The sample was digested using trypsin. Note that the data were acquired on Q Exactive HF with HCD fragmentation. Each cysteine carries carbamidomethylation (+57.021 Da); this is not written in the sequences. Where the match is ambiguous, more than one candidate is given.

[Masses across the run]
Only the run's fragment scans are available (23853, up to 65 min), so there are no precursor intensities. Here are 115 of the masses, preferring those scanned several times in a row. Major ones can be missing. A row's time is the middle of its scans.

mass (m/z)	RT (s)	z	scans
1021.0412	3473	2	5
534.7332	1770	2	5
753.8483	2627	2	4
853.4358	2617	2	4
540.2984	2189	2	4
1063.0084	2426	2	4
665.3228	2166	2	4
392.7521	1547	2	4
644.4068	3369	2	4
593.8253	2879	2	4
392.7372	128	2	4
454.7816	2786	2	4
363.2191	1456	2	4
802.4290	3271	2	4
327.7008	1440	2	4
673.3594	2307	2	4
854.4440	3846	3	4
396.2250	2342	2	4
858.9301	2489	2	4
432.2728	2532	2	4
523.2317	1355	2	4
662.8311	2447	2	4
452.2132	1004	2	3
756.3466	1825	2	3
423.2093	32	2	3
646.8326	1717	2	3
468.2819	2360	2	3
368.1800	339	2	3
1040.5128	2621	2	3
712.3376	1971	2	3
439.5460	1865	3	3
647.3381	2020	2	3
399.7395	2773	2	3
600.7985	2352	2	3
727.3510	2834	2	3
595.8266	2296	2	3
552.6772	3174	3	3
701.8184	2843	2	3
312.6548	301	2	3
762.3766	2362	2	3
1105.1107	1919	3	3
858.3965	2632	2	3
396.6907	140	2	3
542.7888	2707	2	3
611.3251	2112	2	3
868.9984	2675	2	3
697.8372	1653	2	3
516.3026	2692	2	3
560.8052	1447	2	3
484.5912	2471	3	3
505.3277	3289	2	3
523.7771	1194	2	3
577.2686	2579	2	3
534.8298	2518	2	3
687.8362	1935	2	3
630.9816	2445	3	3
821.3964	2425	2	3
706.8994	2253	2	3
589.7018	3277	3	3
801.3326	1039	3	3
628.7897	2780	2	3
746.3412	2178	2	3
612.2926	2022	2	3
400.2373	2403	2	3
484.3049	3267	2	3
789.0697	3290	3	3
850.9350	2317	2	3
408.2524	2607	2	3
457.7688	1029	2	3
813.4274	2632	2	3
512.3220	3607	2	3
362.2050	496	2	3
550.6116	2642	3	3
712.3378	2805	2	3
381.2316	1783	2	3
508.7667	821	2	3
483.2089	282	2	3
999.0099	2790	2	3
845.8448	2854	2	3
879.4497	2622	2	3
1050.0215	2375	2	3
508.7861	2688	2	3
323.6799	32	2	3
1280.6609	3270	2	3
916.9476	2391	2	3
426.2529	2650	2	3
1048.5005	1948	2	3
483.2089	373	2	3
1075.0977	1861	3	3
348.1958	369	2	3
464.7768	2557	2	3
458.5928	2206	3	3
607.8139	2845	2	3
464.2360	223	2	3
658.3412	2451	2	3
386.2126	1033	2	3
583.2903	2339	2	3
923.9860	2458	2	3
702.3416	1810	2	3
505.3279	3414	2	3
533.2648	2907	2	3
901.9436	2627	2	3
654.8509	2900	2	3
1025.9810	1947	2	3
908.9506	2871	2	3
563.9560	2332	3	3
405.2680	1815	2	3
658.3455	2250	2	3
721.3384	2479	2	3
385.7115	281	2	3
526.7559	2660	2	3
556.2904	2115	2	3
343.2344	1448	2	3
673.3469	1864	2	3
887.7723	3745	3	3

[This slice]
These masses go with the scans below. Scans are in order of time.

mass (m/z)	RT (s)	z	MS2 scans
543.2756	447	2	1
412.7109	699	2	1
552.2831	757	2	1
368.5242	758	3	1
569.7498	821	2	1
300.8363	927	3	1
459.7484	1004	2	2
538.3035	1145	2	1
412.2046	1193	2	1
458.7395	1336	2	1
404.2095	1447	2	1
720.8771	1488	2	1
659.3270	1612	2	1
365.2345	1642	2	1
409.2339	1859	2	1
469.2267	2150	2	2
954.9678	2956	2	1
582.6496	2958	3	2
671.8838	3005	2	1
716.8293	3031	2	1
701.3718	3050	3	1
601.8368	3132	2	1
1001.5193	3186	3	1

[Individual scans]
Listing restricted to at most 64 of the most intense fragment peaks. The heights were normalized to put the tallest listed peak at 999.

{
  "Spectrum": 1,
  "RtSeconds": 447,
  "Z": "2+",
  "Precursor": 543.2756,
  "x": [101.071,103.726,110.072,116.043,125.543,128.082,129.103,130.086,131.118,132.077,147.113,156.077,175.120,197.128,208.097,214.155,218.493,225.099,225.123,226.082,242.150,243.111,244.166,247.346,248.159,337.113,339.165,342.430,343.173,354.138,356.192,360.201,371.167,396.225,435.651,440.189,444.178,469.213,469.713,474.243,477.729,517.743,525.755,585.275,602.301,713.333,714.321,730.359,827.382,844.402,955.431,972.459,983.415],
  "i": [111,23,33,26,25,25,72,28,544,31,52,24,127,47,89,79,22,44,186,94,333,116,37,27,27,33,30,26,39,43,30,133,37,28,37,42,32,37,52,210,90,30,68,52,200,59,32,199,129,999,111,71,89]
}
Peptide: LQNQQNGQR [0.99]
Peak annotations: 101.071: Imm-Q, 175.120: y1, 214.155: a2, 225.123: b2-NH3, 242.150: b2, 243.111: QN internal, 339.165: b3-NH3, 343.173: y3-NH3, 356.192: b3, 360.201: y3, 371.167: QNQ internal, 474.243: y4, 585.275: y5-NH3, 602.301: y5, 713.333: y6-NH3, 730.359: y6, 827.382: y7-NH3, 844.402: y7, 955.431: y8-NH3, 972.459: y8

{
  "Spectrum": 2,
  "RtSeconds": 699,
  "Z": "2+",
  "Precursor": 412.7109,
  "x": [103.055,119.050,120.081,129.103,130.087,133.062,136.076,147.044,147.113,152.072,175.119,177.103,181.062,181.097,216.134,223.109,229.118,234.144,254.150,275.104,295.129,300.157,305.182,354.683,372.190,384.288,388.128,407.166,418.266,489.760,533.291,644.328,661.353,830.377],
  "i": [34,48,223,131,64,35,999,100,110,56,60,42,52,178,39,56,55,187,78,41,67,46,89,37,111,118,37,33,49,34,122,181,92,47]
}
Peptide: YQDLASK [0.99]
Peak annotations: 129.103: y1-H2O, 130.087: y1-NH3, 136.076: Imm-Y, 147.113: y1, 216.134: y2-H2O, 229.118: DL internal, 234.144: y2, 275.104: b2-NH3, 300.157: DLA internal, 305.182: y3, 418.266: y4, 533.291: y5, 644.328: y6-NH3, 661.353: y6

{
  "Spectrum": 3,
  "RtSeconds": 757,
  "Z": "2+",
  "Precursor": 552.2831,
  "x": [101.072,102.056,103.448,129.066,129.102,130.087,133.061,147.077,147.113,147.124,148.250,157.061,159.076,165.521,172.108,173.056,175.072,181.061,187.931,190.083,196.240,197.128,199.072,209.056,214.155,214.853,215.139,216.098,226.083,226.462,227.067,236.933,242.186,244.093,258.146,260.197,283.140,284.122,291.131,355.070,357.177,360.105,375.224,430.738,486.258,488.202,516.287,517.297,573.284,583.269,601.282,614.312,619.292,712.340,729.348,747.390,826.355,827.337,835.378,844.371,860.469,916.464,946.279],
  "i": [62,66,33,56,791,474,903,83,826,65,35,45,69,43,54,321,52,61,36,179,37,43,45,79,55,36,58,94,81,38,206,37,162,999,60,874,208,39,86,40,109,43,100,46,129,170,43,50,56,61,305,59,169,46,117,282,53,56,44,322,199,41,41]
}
Peptide: DQIKEDDIK [0.99]
Peak annotations: 101.072: Imm-Q, 102.056: Imm-E, 129.102: y1-H2O, 130.087: y1-NH3, 147.113: y1, 216.098: a2, 226.083: b2-H2O, 227.067: b2-NH3, 242.186: y2-H2O, 244.093: b2, 258.146: KE internal, 260.197: y2, 357.177: b3, 360.105: EDD internal, 375.224: y3, 430.738: y7++, 486.258: y8-NH3++, 488.202: KEDD internal, 601.282: y5-H2O, 614.312: b5, 619.292: y5, 729.348: b6, 747.390: y6, 826.355: b7-H2O, 827.337: b7-NH3, 844.371: b7, 860.469: y7

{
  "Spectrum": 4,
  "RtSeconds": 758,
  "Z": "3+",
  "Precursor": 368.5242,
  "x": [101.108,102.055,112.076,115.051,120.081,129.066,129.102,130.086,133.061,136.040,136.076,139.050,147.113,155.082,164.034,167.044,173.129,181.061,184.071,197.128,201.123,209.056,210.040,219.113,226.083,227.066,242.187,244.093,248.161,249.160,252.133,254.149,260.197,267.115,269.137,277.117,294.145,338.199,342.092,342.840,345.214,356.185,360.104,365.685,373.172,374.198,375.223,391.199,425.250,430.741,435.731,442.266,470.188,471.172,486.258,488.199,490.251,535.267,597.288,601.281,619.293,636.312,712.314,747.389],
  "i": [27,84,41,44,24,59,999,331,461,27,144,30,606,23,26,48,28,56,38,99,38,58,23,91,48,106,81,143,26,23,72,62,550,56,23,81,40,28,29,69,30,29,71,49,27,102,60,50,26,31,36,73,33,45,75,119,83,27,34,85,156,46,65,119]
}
Same neutral mass as scan 3, in a different charge state and at about the same time. The peaks in common include that scan's b2, y1, y2, y3, y5, y6 and y7++.
Peptide: DQIKEDDIK [0.99]
Peak annotations: 101.108: Imm-K, 102.055: Imm-E, 129.102: y1-H2O, 130.086: y1-NH3, 147.113: y1, 226.083: b2-H2O, 227.066: b2-NH3, 242.187: y2-H2O, 244.093: b2, 260.197: y2, 342.092: EDD-H2O internal, 360.104: EDD internal, 365.685: y6-NH3++, 373.172: KED internal, 374.198: y6++, 375.223: y3, 430.741: y7++, 486.258: y8-NH3++, 488.199: KEDD internal, 490.251: y4, 597.288: b5-NH3, 601.281: y5-H2O, 619.293: y5, 712.314: b6-NH3, 747.389: y6

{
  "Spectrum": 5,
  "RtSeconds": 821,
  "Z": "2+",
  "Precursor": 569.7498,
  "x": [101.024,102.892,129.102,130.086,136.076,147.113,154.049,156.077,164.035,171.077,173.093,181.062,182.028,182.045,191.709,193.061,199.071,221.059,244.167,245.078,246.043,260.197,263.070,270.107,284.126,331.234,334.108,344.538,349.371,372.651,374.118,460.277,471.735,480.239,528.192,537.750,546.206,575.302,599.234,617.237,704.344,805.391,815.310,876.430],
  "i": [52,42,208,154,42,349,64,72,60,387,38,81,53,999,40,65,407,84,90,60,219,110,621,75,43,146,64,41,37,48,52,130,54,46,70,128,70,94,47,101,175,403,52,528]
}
Peptide: DM(+15.99)ATEDEAIK [0.99]
Peak annotations: 129.102: y1-H2O, 130.086: y1-NH3, 147.113: y1, 173.093: AT internal, 199.071: b2-CH4SO, 245.078: ED internal, 260.197: y2, 263.070: b2, 270.107: b3-CH4SO, 331.234: y3, 334.108: b3, 374.118: EDE internal, 460.277: y4, 537.750: parent-CH4SO++, 575.302: y5, 704.344: y6, 805.391: y7, 815.310: b8-CH4SO, 876.430: y8

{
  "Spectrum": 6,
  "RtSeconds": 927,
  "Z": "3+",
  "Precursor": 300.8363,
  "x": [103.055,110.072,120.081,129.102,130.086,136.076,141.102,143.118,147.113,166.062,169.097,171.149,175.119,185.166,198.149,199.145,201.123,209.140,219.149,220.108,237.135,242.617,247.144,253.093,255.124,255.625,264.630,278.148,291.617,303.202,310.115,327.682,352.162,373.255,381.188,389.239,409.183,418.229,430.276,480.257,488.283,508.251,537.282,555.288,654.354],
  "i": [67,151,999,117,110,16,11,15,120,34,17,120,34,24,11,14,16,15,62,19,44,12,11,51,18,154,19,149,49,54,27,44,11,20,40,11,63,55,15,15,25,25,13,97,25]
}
Peptide: FVVHDGVK [0.99]
Peak annotations: 110.072: Imm-H, 120.081: Imm-F, 129.102: y1-H2O, 130.086: y1-NH3, 147.113: y1, 171.149: VV-CO internal, 199.145: VV internal, 209.140: VH-CO internal, 219.149: a2, 237.135: VH internal, 247.144: b2, 253.093: HD internal, 278.148: y5++, 303.202: y3, 310.115: HDG internal, 327.682: y6++, 352.162: VHD internal, 409.183: VHDG internal, 418.229: y4, 537.282: y5-H2O, 555.288: y5, 654.354: y6

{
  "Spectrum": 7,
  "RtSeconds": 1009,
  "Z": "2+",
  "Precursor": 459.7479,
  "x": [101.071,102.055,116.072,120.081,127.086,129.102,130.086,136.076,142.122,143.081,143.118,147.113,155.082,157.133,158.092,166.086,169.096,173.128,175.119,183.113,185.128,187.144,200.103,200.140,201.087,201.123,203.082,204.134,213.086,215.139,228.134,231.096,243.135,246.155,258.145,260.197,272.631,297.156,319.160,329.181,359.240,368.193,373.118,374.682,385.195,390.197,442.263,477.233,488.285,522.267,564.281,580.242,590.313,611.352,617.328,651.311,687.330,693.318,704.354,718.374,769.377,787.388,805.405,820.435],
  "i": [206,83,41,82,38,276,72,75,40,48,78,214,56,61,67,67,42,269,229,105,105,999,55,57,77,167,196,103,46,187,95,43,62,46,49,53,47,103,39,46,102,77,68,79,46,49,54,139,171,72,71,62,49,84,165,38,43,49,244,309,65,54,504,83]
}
Peptide: TLNLSNEK [0.90]
Peak annotations: 102.055: Imm-E, 129.102: y1-H2O, 130.086: y1-NH3, 147.113: y1, 187.144: a2, 215.139: b2, 258.145: y2-H2O, 329.181: b3, 390.197: y3, 442.263: b4, 477.233: y4, 590.313: y5, 687.330: y6-NH3, 704.354: y6
Probably mixed in: ISTEEAIR, 2+, precursor 459.75. Ions: 175.119: y1, 201.123: b2, 359.240: y3, 488.285: y4, 617.328: y5, 718.374: y6, 805.405: y7

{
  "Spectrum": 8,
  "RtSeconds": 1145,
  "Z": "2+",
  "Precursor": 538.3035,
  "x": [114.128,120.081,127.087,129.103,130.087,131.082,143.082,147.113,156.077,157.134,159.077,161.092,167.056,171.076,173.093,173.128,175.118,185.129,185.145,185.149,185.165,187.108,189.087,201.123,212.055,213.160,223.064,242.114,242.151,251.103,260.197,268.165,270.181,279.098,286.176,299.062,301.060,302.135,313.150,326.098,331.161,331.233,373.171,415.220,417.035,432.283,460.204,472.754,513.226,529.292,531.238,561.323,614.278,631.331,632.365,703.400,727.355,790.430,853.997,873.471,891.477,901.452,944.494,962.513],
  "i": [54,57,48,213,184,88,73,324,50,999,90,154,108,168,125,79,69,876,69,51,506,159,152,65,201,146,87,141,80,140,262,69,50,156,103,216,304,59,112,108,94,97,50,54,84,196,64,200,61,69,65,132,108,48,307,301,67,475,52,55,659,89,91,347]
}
Peptide: IATSAAETAIK [0.99]
Peak annotations: 129.103: y1-H2O, 130.087: y1-NH3, 131.082: SA-CO internal, 143.082: AA internal, 147.113: y1, 157.134: a2, 159.077: SA internal, 161.092: TS-CO internal, 171.076: TS-H2O internal, 173.093: AT internal, 185.129: b2, 189.087: TS internal, 260.197: y2, 268.165: b3-H2O, 286.176: b3, 302.135: AET internal, 331.161: ATSA internal, 331.233: y3, 373.171: AAET internal, 415.220: ETAI internal, 432.283: y4, 472.754: y10-H2O++, 529.292: parent-H2O++, 561.323: y5, 632.365: y6, 703.400: y7, 727.355: b8-H2O, 790.430: y8, 873.471: y9-H2O, 891.477: y9, 944.494: y10-H2O, 962.513: y10

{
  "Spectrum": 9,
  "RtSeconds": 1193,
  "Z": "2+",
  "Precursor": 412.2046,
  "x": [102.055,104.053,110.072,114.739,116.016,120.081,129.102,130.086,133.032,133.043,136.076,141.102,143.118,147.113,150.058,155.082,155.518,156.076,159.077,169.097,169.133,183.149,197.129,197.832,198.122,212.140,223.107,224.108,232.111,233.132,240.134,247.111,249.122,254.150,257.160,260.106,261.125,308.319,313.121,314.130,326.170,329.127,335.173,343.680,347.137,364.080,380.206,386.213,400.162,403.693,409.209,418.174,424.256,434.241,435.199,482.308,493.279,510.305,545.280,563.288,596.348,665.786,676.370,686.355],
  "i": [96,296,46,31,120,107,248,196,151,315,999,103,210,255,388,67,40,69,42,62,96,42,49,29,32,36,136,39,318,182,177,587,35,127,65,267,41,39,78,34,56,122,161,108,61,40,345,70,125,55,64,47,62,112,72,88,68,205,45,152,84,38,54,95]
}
Peptide: M(+15.99)LEVGMK [0.99]
Peak annotations: 102.055: Imm-E, 104.053: Imm-M, 129.102: y1-H2O, 130.086: y1-NH3, 147.113: y1, 197.129: b2-CH4SO, 233.132: a2, 261.125: b2, 326.170: b3-CH4SO, 335.173: y3, 380.206: parent-CH4SO++, 403.693: parent-NH3++, 434.241: y4, 545.280: y5-H2O, 563.288: y5, 676.370: y6

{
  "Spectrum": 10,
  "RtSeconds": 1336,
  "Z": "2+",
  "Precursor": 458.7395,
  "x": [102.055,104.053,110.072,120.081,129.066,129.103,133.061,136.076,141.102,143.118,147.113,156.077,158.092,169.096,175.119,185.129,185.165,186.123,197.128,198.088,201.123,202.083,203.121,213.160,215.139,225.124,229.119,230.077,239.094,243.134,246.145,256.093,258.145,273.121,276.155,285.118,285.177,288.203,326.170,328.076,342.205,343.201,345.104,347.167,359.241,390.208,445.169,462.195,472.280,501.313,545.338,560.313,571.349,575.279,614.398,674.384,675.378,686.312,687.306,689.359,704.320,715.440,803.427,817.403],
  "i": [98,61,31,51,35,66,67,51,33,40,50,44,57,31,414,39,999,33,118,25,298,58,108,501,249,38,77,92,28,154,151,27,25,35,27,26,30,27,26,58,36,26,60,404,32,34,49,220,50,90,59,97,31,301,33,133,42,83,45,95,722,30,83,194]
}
Peptide: VLEIDGDR [0.99]
Peak annotations: 102.055: Imm-E, 158.092: y1-NH3, 175.119: y1, 185.165: a2, 201.123: ID-CO internal, 213.160: b2, 215.139: LE-CO internal, 225.124: LE-H2O internal, 229.119: ID internal, 243.134: LE internal, 273.121: y2-NH3, 342.205: b3, 347.167: y3, 445.169: y4-NH3, 462.195: y4, 575.279: y5, 686.312: y6-H2O, 704.320: y6, 817.403: y7

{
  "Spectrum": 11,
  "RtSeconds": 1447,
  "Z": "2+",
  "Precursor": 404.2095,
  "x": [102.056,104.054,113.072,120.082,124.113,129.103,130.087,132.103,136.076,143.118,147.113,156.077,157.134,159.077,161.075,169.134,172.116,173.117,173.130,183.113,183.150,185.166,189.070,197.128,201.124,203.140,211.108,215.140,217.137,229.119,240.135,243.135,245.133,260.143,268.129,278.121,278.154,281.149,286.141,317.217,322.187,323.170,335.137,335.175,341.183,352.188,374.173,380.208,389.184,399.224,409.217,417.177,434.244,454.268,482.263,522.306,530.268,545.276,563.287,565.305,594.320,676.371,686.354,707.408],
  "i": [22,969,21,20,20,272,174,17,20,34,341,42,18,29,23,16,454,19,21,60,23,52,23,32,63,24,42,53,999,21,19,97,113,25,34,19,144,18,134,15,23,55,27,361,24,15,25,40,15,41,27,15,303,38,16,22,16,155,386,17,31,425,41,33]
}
Compared with scan 9, the neutral mass is about 15.99 Da lighter. Shared peaks include that scan's y1, y3, y4, y5 and y6. Moved by the same mass: that scan's b2 to 245.133.
Peptide: MLEVGMK [0.99]
Peak annotations: 102.056: Imm-E, 104.054: Imm-M, 129.103: y1-H2O, 130.087: y1-NH3, 147.113: y1, 161.075: GM-CO internal, 189.070: GM internal, 201.124: EV-CO internal, 211.108: EV-H2O internal, 215.140: LE-CO internal, 217.137: a2, 229.119: EV internal, 243.135: LE internal, 245.133: b2, 260.143: y2-H2O, 268.129: EVG-H2O internal, 278.154: y2, 286.141: EVG internal, 335.175: y3, 374.173: b3, 399.224: LEVG internal, 434.244: y4, 530.268: b5, 545.276: y5-H2O, 563.287: y5, 676.371: y6

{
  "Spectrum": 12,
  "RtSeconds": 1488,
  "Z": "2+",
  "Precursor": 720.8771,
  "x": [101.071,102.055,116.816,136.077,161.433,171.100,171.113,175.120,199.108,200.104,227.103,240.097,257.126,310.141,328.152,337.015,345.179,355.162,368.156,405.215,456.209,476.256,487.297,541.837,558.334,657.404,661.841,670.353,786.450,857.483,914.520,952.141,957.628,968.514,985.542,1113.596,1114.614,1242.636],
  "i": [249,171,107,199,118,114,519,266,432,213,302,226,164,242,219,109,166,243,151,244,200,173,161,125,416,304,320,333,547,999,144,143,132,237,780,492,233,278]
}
Peptide: TPEQQAEVANVVR [0.99]
Peak annotations: 101.071: Imm-Q, 102.055: Imm-E, 171.113: a2, 175.120: y1, 199.108: b2, 200.104: QA internal, 227.103: PE internal, 257.126: QQ internal, 310.141: b3-H2O, 328.152: b3, 355.162: PEQ internal, 456.209: b4, 487.297: y4, 558.334: y5, 657.404: y6, 661.841: y12-NH3++, 670.353: y12++, 786.450: y7, 857.483: y8, 968.514: y9-NH3, 985.542: y9, 1113.596: y10, 1242.636: y11

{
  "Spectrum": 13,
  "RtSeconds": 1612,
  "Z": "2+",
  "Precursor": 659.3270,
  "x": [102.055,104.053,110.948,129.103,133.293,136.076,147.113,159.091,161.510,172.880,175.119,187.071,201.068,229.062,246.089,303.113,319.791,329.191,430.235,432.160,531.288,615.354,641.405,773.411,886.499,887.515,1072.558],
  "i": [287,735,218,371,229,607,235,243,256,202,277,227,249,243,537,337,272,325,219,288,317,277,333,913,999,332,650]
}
Peptide: MNGELIETTPGR [0.99]
Peak annotations: 102.055: Imm-E, 104.053: Imm-M, 175.119: y1, 187.071: GE internal, 229.062: b2-NH3, 246.089: b2, 303.113: b3, 329.191: y3, 430.235: y4, 432.160: b4, 531.288: y5, 773.411: y7, 886.499: y8, 1072.558: y10

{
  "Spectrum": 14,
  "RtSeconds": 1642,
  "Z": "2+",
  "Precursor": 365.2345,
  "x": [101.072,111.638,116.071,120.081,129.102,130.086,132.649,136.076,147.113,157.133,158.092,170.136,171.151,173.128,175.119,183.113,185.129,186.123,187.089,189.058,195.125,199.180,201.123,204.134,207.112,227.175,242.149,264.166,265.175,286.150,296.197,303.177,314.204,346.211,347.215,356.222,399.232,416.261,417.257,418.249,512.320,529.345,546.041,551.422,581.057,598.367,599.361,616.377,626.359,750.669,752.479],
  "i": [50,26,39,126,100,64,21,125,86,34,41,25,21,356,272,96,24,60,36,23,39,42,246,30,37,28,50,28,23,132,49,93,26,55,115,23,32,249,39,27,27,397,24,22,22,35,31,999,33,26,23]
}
Peptide: unknown

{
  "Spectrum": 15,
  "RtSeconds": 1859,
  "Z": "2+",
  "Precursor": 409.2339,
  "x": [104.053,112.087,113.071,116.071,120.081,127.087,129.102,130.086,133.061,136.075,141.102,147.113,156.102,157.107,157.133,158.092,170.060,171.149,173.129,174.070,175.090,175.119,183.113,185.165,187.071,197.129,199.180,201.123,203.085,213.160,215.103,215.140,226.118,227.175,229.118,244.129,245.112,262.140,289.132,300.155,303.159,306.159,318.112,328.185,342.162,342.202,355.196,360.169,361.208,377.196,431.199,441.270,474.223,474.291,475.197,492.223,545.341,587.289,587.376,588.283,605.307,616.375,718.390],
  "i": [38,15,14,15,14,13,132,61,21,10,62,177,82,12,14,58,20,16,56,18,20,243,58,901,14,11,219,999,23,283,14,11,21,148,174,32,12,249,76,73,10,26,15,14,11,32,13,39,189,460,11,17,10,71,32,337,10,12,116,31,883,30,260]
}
Peptide: VLLDAMR [0.99]
Peak annotations: 104.053: Imm-M, 112.087: Imm-R-NH3, 157.107: y1-H2O, 158.092: y1-NH3, 175.090: AM-CO internal, 175.119: y1, 185.165: a2, 187.071: DA internal, 199.180: LL-CO internal, 201.123: LD-CO internal, 203.085: AM internal, 213.160: b2, 227.175: LL internal, 229.118: LD internal, 289.132: y2-NH3, 300.155: LDA internal, 303.159: y5++, 306.159: y2, 318.112: DAM internal, 342.202: LLD internal, 360.169: y3-NH3, 377.196: y3, 441.270: b4, 475.197: y4-NH3, 492.223: y4, 588.283: y5-NH3, 605.307: y5, 718.390: y6

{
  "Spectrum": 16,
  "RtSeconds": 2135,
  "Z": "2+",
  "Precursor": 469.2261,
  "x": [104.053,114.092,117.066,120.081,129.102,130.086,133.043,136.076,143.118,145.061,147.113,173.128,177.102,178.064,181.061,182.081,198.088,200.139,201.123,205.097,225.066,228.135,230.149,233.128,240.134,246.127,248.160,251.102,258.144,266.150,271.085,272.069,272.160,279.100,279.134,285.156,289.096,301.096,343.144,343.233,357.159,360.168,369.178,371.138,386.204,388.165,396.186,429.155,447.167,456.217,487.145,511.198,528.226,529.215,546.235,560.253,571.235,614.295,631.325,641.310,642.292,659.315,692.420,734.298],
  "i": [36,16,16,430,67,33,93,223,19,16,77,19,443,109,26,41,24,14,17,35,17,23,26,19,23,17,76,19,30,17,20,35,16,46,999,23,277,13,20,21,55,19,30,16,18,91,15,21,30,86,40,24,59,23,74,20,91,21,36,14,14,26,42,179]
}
Peptide: CQVTGIPY [0.98]
Peak annotations: 133.043: a1, 136.076: Imm-Y, 173.128: VT-CO internal, 182.081: y1, 200.139: QV-CO internal, 201.123: VT internal, 228.135: QV internal, 240.134: VTG-H2O internal, 258.144: VTG internal, 271.085: b2-H2O, 272.069: b2-NH3, 272.160: TGI internal, 279.134: y2, 289.096: b2, 360.168: a3, 371.138: b3-NH3, 386.204: QVTG internal, 388.165: b3, 528.226: b5-H2O, 546.235: b5, 631.325: a6, 641.310: b6-H2O, 642.292: b6-NH3, 659.315: b6

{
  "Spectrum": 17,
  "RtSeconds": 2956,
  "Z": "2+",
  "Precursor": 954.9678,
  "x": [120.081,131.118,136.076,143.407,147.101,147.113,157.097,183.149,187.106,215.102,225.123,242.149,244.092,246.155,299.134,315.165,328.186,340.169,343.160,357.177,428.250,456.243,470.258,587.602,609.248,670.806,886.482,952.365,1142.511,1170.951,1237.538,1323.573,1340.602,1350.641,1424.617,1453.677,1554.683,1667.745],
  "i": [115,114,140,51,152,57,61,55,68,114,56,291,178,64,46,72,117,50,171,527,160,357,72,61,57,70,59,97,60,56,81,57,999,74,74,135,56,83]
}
Peptide: IQDVLPTMYNSEEIEK [0.90]
Peak annotations: 136.076: Imm-Y, 147.113: y1, 187.106: DV-CO internal, 215.102: DV internal, 225.123: b2-NH3, 242.149: b2, 244.092: QD internal, 328.186: DVL internal, 343.160: QDV internal, 357.177: b3, 428.250: a4, 456.243: b4, 670.806: y11++, 1142.511: y9, 1323.573: y11-NH3, 1340.602: y11, 1453.677: y12

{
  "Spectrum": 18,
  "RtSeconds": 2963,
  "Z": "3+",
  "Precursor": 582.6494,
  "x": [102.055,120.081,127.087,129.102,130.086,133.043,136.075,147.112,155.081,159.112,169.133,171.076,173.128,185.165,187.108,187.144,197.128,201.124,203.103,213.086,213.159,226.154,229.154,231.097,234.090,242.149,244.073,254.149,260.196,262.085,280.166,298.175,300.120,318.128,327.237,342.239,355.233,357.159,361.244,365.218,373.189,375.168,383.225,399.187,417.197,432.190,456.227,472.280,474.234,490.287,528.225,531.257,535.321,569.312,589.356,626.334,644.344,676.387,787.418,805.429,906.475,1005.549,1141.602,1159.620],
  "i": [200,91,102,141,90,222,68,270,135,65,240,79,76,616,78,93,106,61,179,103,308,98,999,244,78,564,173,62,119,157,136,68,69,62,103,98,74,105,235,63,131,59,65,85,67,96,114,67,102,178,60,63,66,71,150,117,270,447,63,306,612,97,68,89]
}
Peptide: IVCTIGPVTESVETLK [0.99]
Peak annotations: 102.055: Imm-E, 127.087: GP-CO internal, 129.102: y1-H2O, 130.086: y1-NH3, 133.043: Imm-C(cam), 147.112: y1, 155.081: GP internal, 159.112: SV-CO internal, 169.133: PV-CO internal, 173.128: VT-CO internal, 185.165: a2, 187.108: SV internal, 197.128: PV internal, 201.124: VT internal, 203.103: TE-CO internal, 213.086: TE-H2O internal, 213.159: b2, 231.097: TE internal, 234.090: CT-CO internal, 244.073: CT-H2O internal, 254.149: GPV internal, 260.196: y2, 262.085: CT internal, 280.166: PVT-H2O internal, 298.175: PVT internal, 300.120: TES-H2O internal, 318.128: TES internal, 357.159: CTI-H2O internal, 361.244: y3, 373.189: b3, 375.168: CTI internal, 417.197: VTES internal, 432.190: CTIG internal, 456.227: b4-H2O, 472.280: y4-H2O, 474.234: b4, 490.287: y4, 569.312: b5-H2O, 589.356: y5, 626.334: b6-H2O, 644.344: b6, 676.387: y6, 787.418: y7-H2O, 805.429: y7, 906.475: y8, 1005.549: y9, 1141.602: y11-H2O, 1159.620: y11

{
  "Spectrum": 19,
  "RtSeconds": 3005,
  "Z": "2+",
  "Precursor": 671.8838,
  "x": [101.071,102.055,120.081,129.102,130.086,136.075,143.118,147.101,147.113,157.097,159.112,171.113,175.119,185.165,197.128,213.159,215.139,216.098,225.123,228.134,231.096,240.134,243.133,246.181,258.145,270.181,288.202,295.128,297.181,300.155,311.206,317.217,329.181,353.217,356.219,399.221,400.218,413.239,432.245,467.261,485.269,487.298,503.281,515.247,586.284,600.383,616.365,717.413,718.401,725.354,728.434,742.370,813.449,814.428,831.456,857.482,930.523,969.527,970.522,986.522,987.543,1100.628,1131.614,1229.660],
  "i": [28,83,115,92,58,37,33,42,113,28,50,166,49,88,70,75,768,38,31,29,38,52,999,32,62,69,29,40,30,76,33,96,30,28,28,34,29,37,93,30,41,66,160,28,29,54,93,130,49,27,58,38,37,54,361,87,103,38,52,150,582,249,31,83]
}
Peptide: LEIGVNTLADAVK [0.99]
Peak annotations: 102.055: Imm-E, 129.102: y1-H2O, 130.086: y1-NH3, 143.118: IG-CO internal, 147.113: y1, 157.097: GV internal, 171.113: IG internal, 215.139: a2, 216.098: NT internal, 225.123: b2-H2O, 243.133: b2, 246.181: y2, 270.181: IGV internal, 300.155: EIG internal, 317.217: y3, 329.181: NTL internal, 356.219: b3, 399.221: EIGV internal, 400.218: NTLA internal, 413.239: b4, 432.245: y4, 485.269: y5-H2O, 503.281: y5, 616.365: y6, 717.413: y7, 813.449: y8-H2O, 814.428: y8-NH3, 831.456: y8, 930.523: y9, 969.527: y10-H2O, 970.522: y10-NH3, 987.543: y10, 1100.628: y11

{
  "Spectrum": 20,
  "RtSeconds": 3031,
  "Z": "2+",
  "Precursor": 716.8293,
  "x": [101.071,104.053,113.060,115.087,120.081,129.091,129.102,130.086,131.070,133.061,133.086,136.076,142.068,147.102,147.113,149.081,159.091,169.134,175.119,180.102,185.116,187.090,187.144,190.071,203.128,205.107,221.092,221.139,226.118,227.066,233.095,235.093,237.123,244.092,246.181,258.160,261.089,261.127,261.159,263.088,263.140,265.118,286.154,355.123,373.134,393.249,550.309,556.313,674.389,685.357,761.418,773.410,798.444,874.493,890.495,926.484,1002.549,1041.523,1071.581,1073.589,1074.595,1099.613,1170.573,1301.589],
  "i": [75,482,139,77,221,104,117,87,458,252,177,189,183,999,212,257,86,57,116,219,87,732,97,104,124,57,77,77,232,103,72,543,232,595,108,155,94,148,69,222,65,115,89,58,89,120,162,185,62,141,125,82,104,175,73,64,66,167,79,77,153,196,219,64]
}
Peptide: MMEDQIEYFVK [0.99]
Peak annotations: 101.071: Imm-Q, 104.053: Imm-M, 120.081: Imm-F, 129.102: y1-H2O, 130.086: y1-NH3, 136.076: Imm-Y, 147.113: y1, 235.093: a2, 246.181: y2, 263.088: b2, 355.123: EDQ-H2O internal, 373.134: EDQ internal, 393.249: y3, 556.313: y4, 685.357: y5, 798.444: y6, 926.484: y7, 1041.523: y8, 1170.573: y9, 1301.589: y10

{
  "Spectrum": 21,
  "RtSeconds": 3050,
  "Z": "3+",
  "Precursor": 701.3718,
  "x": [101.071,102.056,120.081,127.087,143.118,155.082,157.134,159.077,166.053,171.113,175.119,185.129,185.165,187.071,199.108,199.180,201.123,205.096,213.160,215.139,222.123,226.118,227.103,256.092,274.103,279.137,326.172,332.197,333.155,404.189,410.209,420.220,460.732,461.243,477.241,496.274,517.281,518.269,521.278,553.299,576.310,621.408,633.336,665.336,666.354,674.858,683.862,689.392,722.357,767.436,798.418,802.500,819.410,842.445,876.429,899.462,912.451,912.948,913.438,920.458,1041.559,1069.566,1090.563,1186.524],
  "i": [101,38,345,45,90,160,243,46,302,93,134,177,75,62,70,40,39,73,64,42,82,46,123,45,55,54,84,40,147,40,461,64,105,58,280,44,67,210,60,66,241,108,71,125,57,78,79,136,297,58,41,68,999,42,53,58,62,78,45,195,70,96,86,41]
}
Peptide: AIFGQPEVGLGITPGFGGTQR [0.99]
Peak annotations: 101.071: Imm-Q, 102.056: Imm-E, 120.081: Imm-F, 127.087: PG-CO internal, 143.118: GL-CO internal, 155.082: PG internal, 157.134: a2, 159.077: GT internal, 171.113: GL internal, 175.119: y1, 185.129: b2, 199.108: TP internal, 205.096: FG internal, 215.139: IT internal, 222.123: y4-H2O++, 226.118: QP internal, 227.103: PE internal, 326.172: PEV internal, 332.197: b3, 333.155: FGQ internal, 410.209: y8++, 460.732: y9++, 461.243: y4, 496.274: PEVGL internal, 517.281: b5, 518.269: y5, 553.299: PEVGLG internal, 665.336: y6, 722.357: y7, 819.410: y8, 842.445: b8, 899.462: b9, 920.458: y9, 1069.566: b11, 1090.563: y11

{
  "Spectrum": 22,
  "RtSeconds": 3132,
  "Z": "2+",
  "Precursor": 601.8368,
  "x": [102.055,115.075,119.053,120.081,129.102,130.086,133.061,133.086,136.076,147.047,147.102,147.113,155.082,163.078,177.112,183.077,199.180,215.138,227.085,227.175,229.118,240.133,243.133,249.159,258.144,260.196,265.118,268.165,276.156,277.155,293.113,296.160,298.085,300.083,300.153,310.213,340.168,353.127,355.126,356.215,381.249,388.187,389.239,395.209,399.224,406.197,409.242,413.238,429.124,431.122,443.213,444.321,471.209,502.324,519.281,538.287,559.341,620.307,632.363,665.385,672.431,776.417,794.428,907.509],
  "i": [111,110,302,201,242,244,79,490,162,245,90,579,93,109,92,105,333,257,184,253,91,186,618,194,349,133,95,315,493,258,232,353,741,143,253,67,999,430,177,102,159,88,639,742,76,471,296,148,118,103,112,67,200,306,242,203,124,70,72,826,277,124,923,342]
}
Peptide: (-17.03)-QAILEYIIEK [0.99]
Peak annotations: 102.055: Imm-E, 129.102: y1-H2O, 130.086: y1-NH3, 136.076: Imm-Y, 147.113: y1, 155.082: a2, 183.077: b2, 258.144: y2-H2O, 268.165: a3, 276.156: y2, 296.160: b3, 356.215: ILE internal, 381.249: a4, 388.187: LEY-H2O internal, 389.239: y3, 406.197: LEY internal, 409.242: b4, 502.324: y4, 519.281: ILEY internal, 538.287: b5, 665.385: y5, 776.417: y6-H2O, 794.428: y6, 907.509: y7

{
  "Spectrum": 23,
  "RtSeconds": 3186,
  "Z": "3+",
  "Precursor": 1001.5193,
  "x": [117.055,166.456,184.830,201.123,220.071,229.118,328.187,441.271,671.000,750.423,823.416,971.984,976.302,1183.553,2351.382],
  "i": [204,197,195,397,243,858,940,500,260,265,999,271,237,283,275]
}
Peptide: DLVILLYETALLSSGFSLEDPQTHANR [0.60]; else another sequence or form [0.40]
Peak annotations: 201.123: a2, 229.118: b2, 328.187: b3, 441.271: b4, 823.416: y7, 971.984: y18++

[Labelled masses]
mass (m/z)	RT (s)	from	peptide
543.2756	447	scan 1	LQNQQNGQR
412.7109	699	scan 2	YQDLASK
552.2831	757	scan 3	DQIKEDDIK
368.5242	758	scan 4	DQIKEDDIK
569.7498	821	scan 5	DM(+15.99)ATEDEAIK
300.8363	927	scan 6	FVVHDGVK
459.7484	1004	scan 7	TLNLSNEK
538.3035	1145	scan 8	IATSAAETAIK
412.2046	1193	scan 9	M(+15.99)LEVGMK
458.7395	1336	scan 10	VLEIDGDR
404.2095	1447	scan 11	MLEVGMK
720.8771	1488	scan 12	TPEQQAEVANVVR
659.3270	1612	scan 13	MNGELIETTPGR
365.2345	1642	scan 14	unknown
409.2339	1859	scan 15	VLLDAMR
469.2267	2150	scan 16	CQVTGIPY
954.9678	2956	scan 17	IQDVLPTMYNSEEIEK
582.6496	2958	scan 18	IVCTIGPVTESVETLK
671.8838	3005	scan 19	LEIGVNTLADAVK
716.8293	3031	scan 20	MMEDQIEYFVK
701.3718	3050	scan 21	AIFGQPEVGLGITPGFGGTQR
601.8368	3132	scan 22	(-17.03)-QAILEYIIEK
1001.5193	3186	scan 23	DLVILLYETALLSSGFSLEDPQTHANR (uncertain)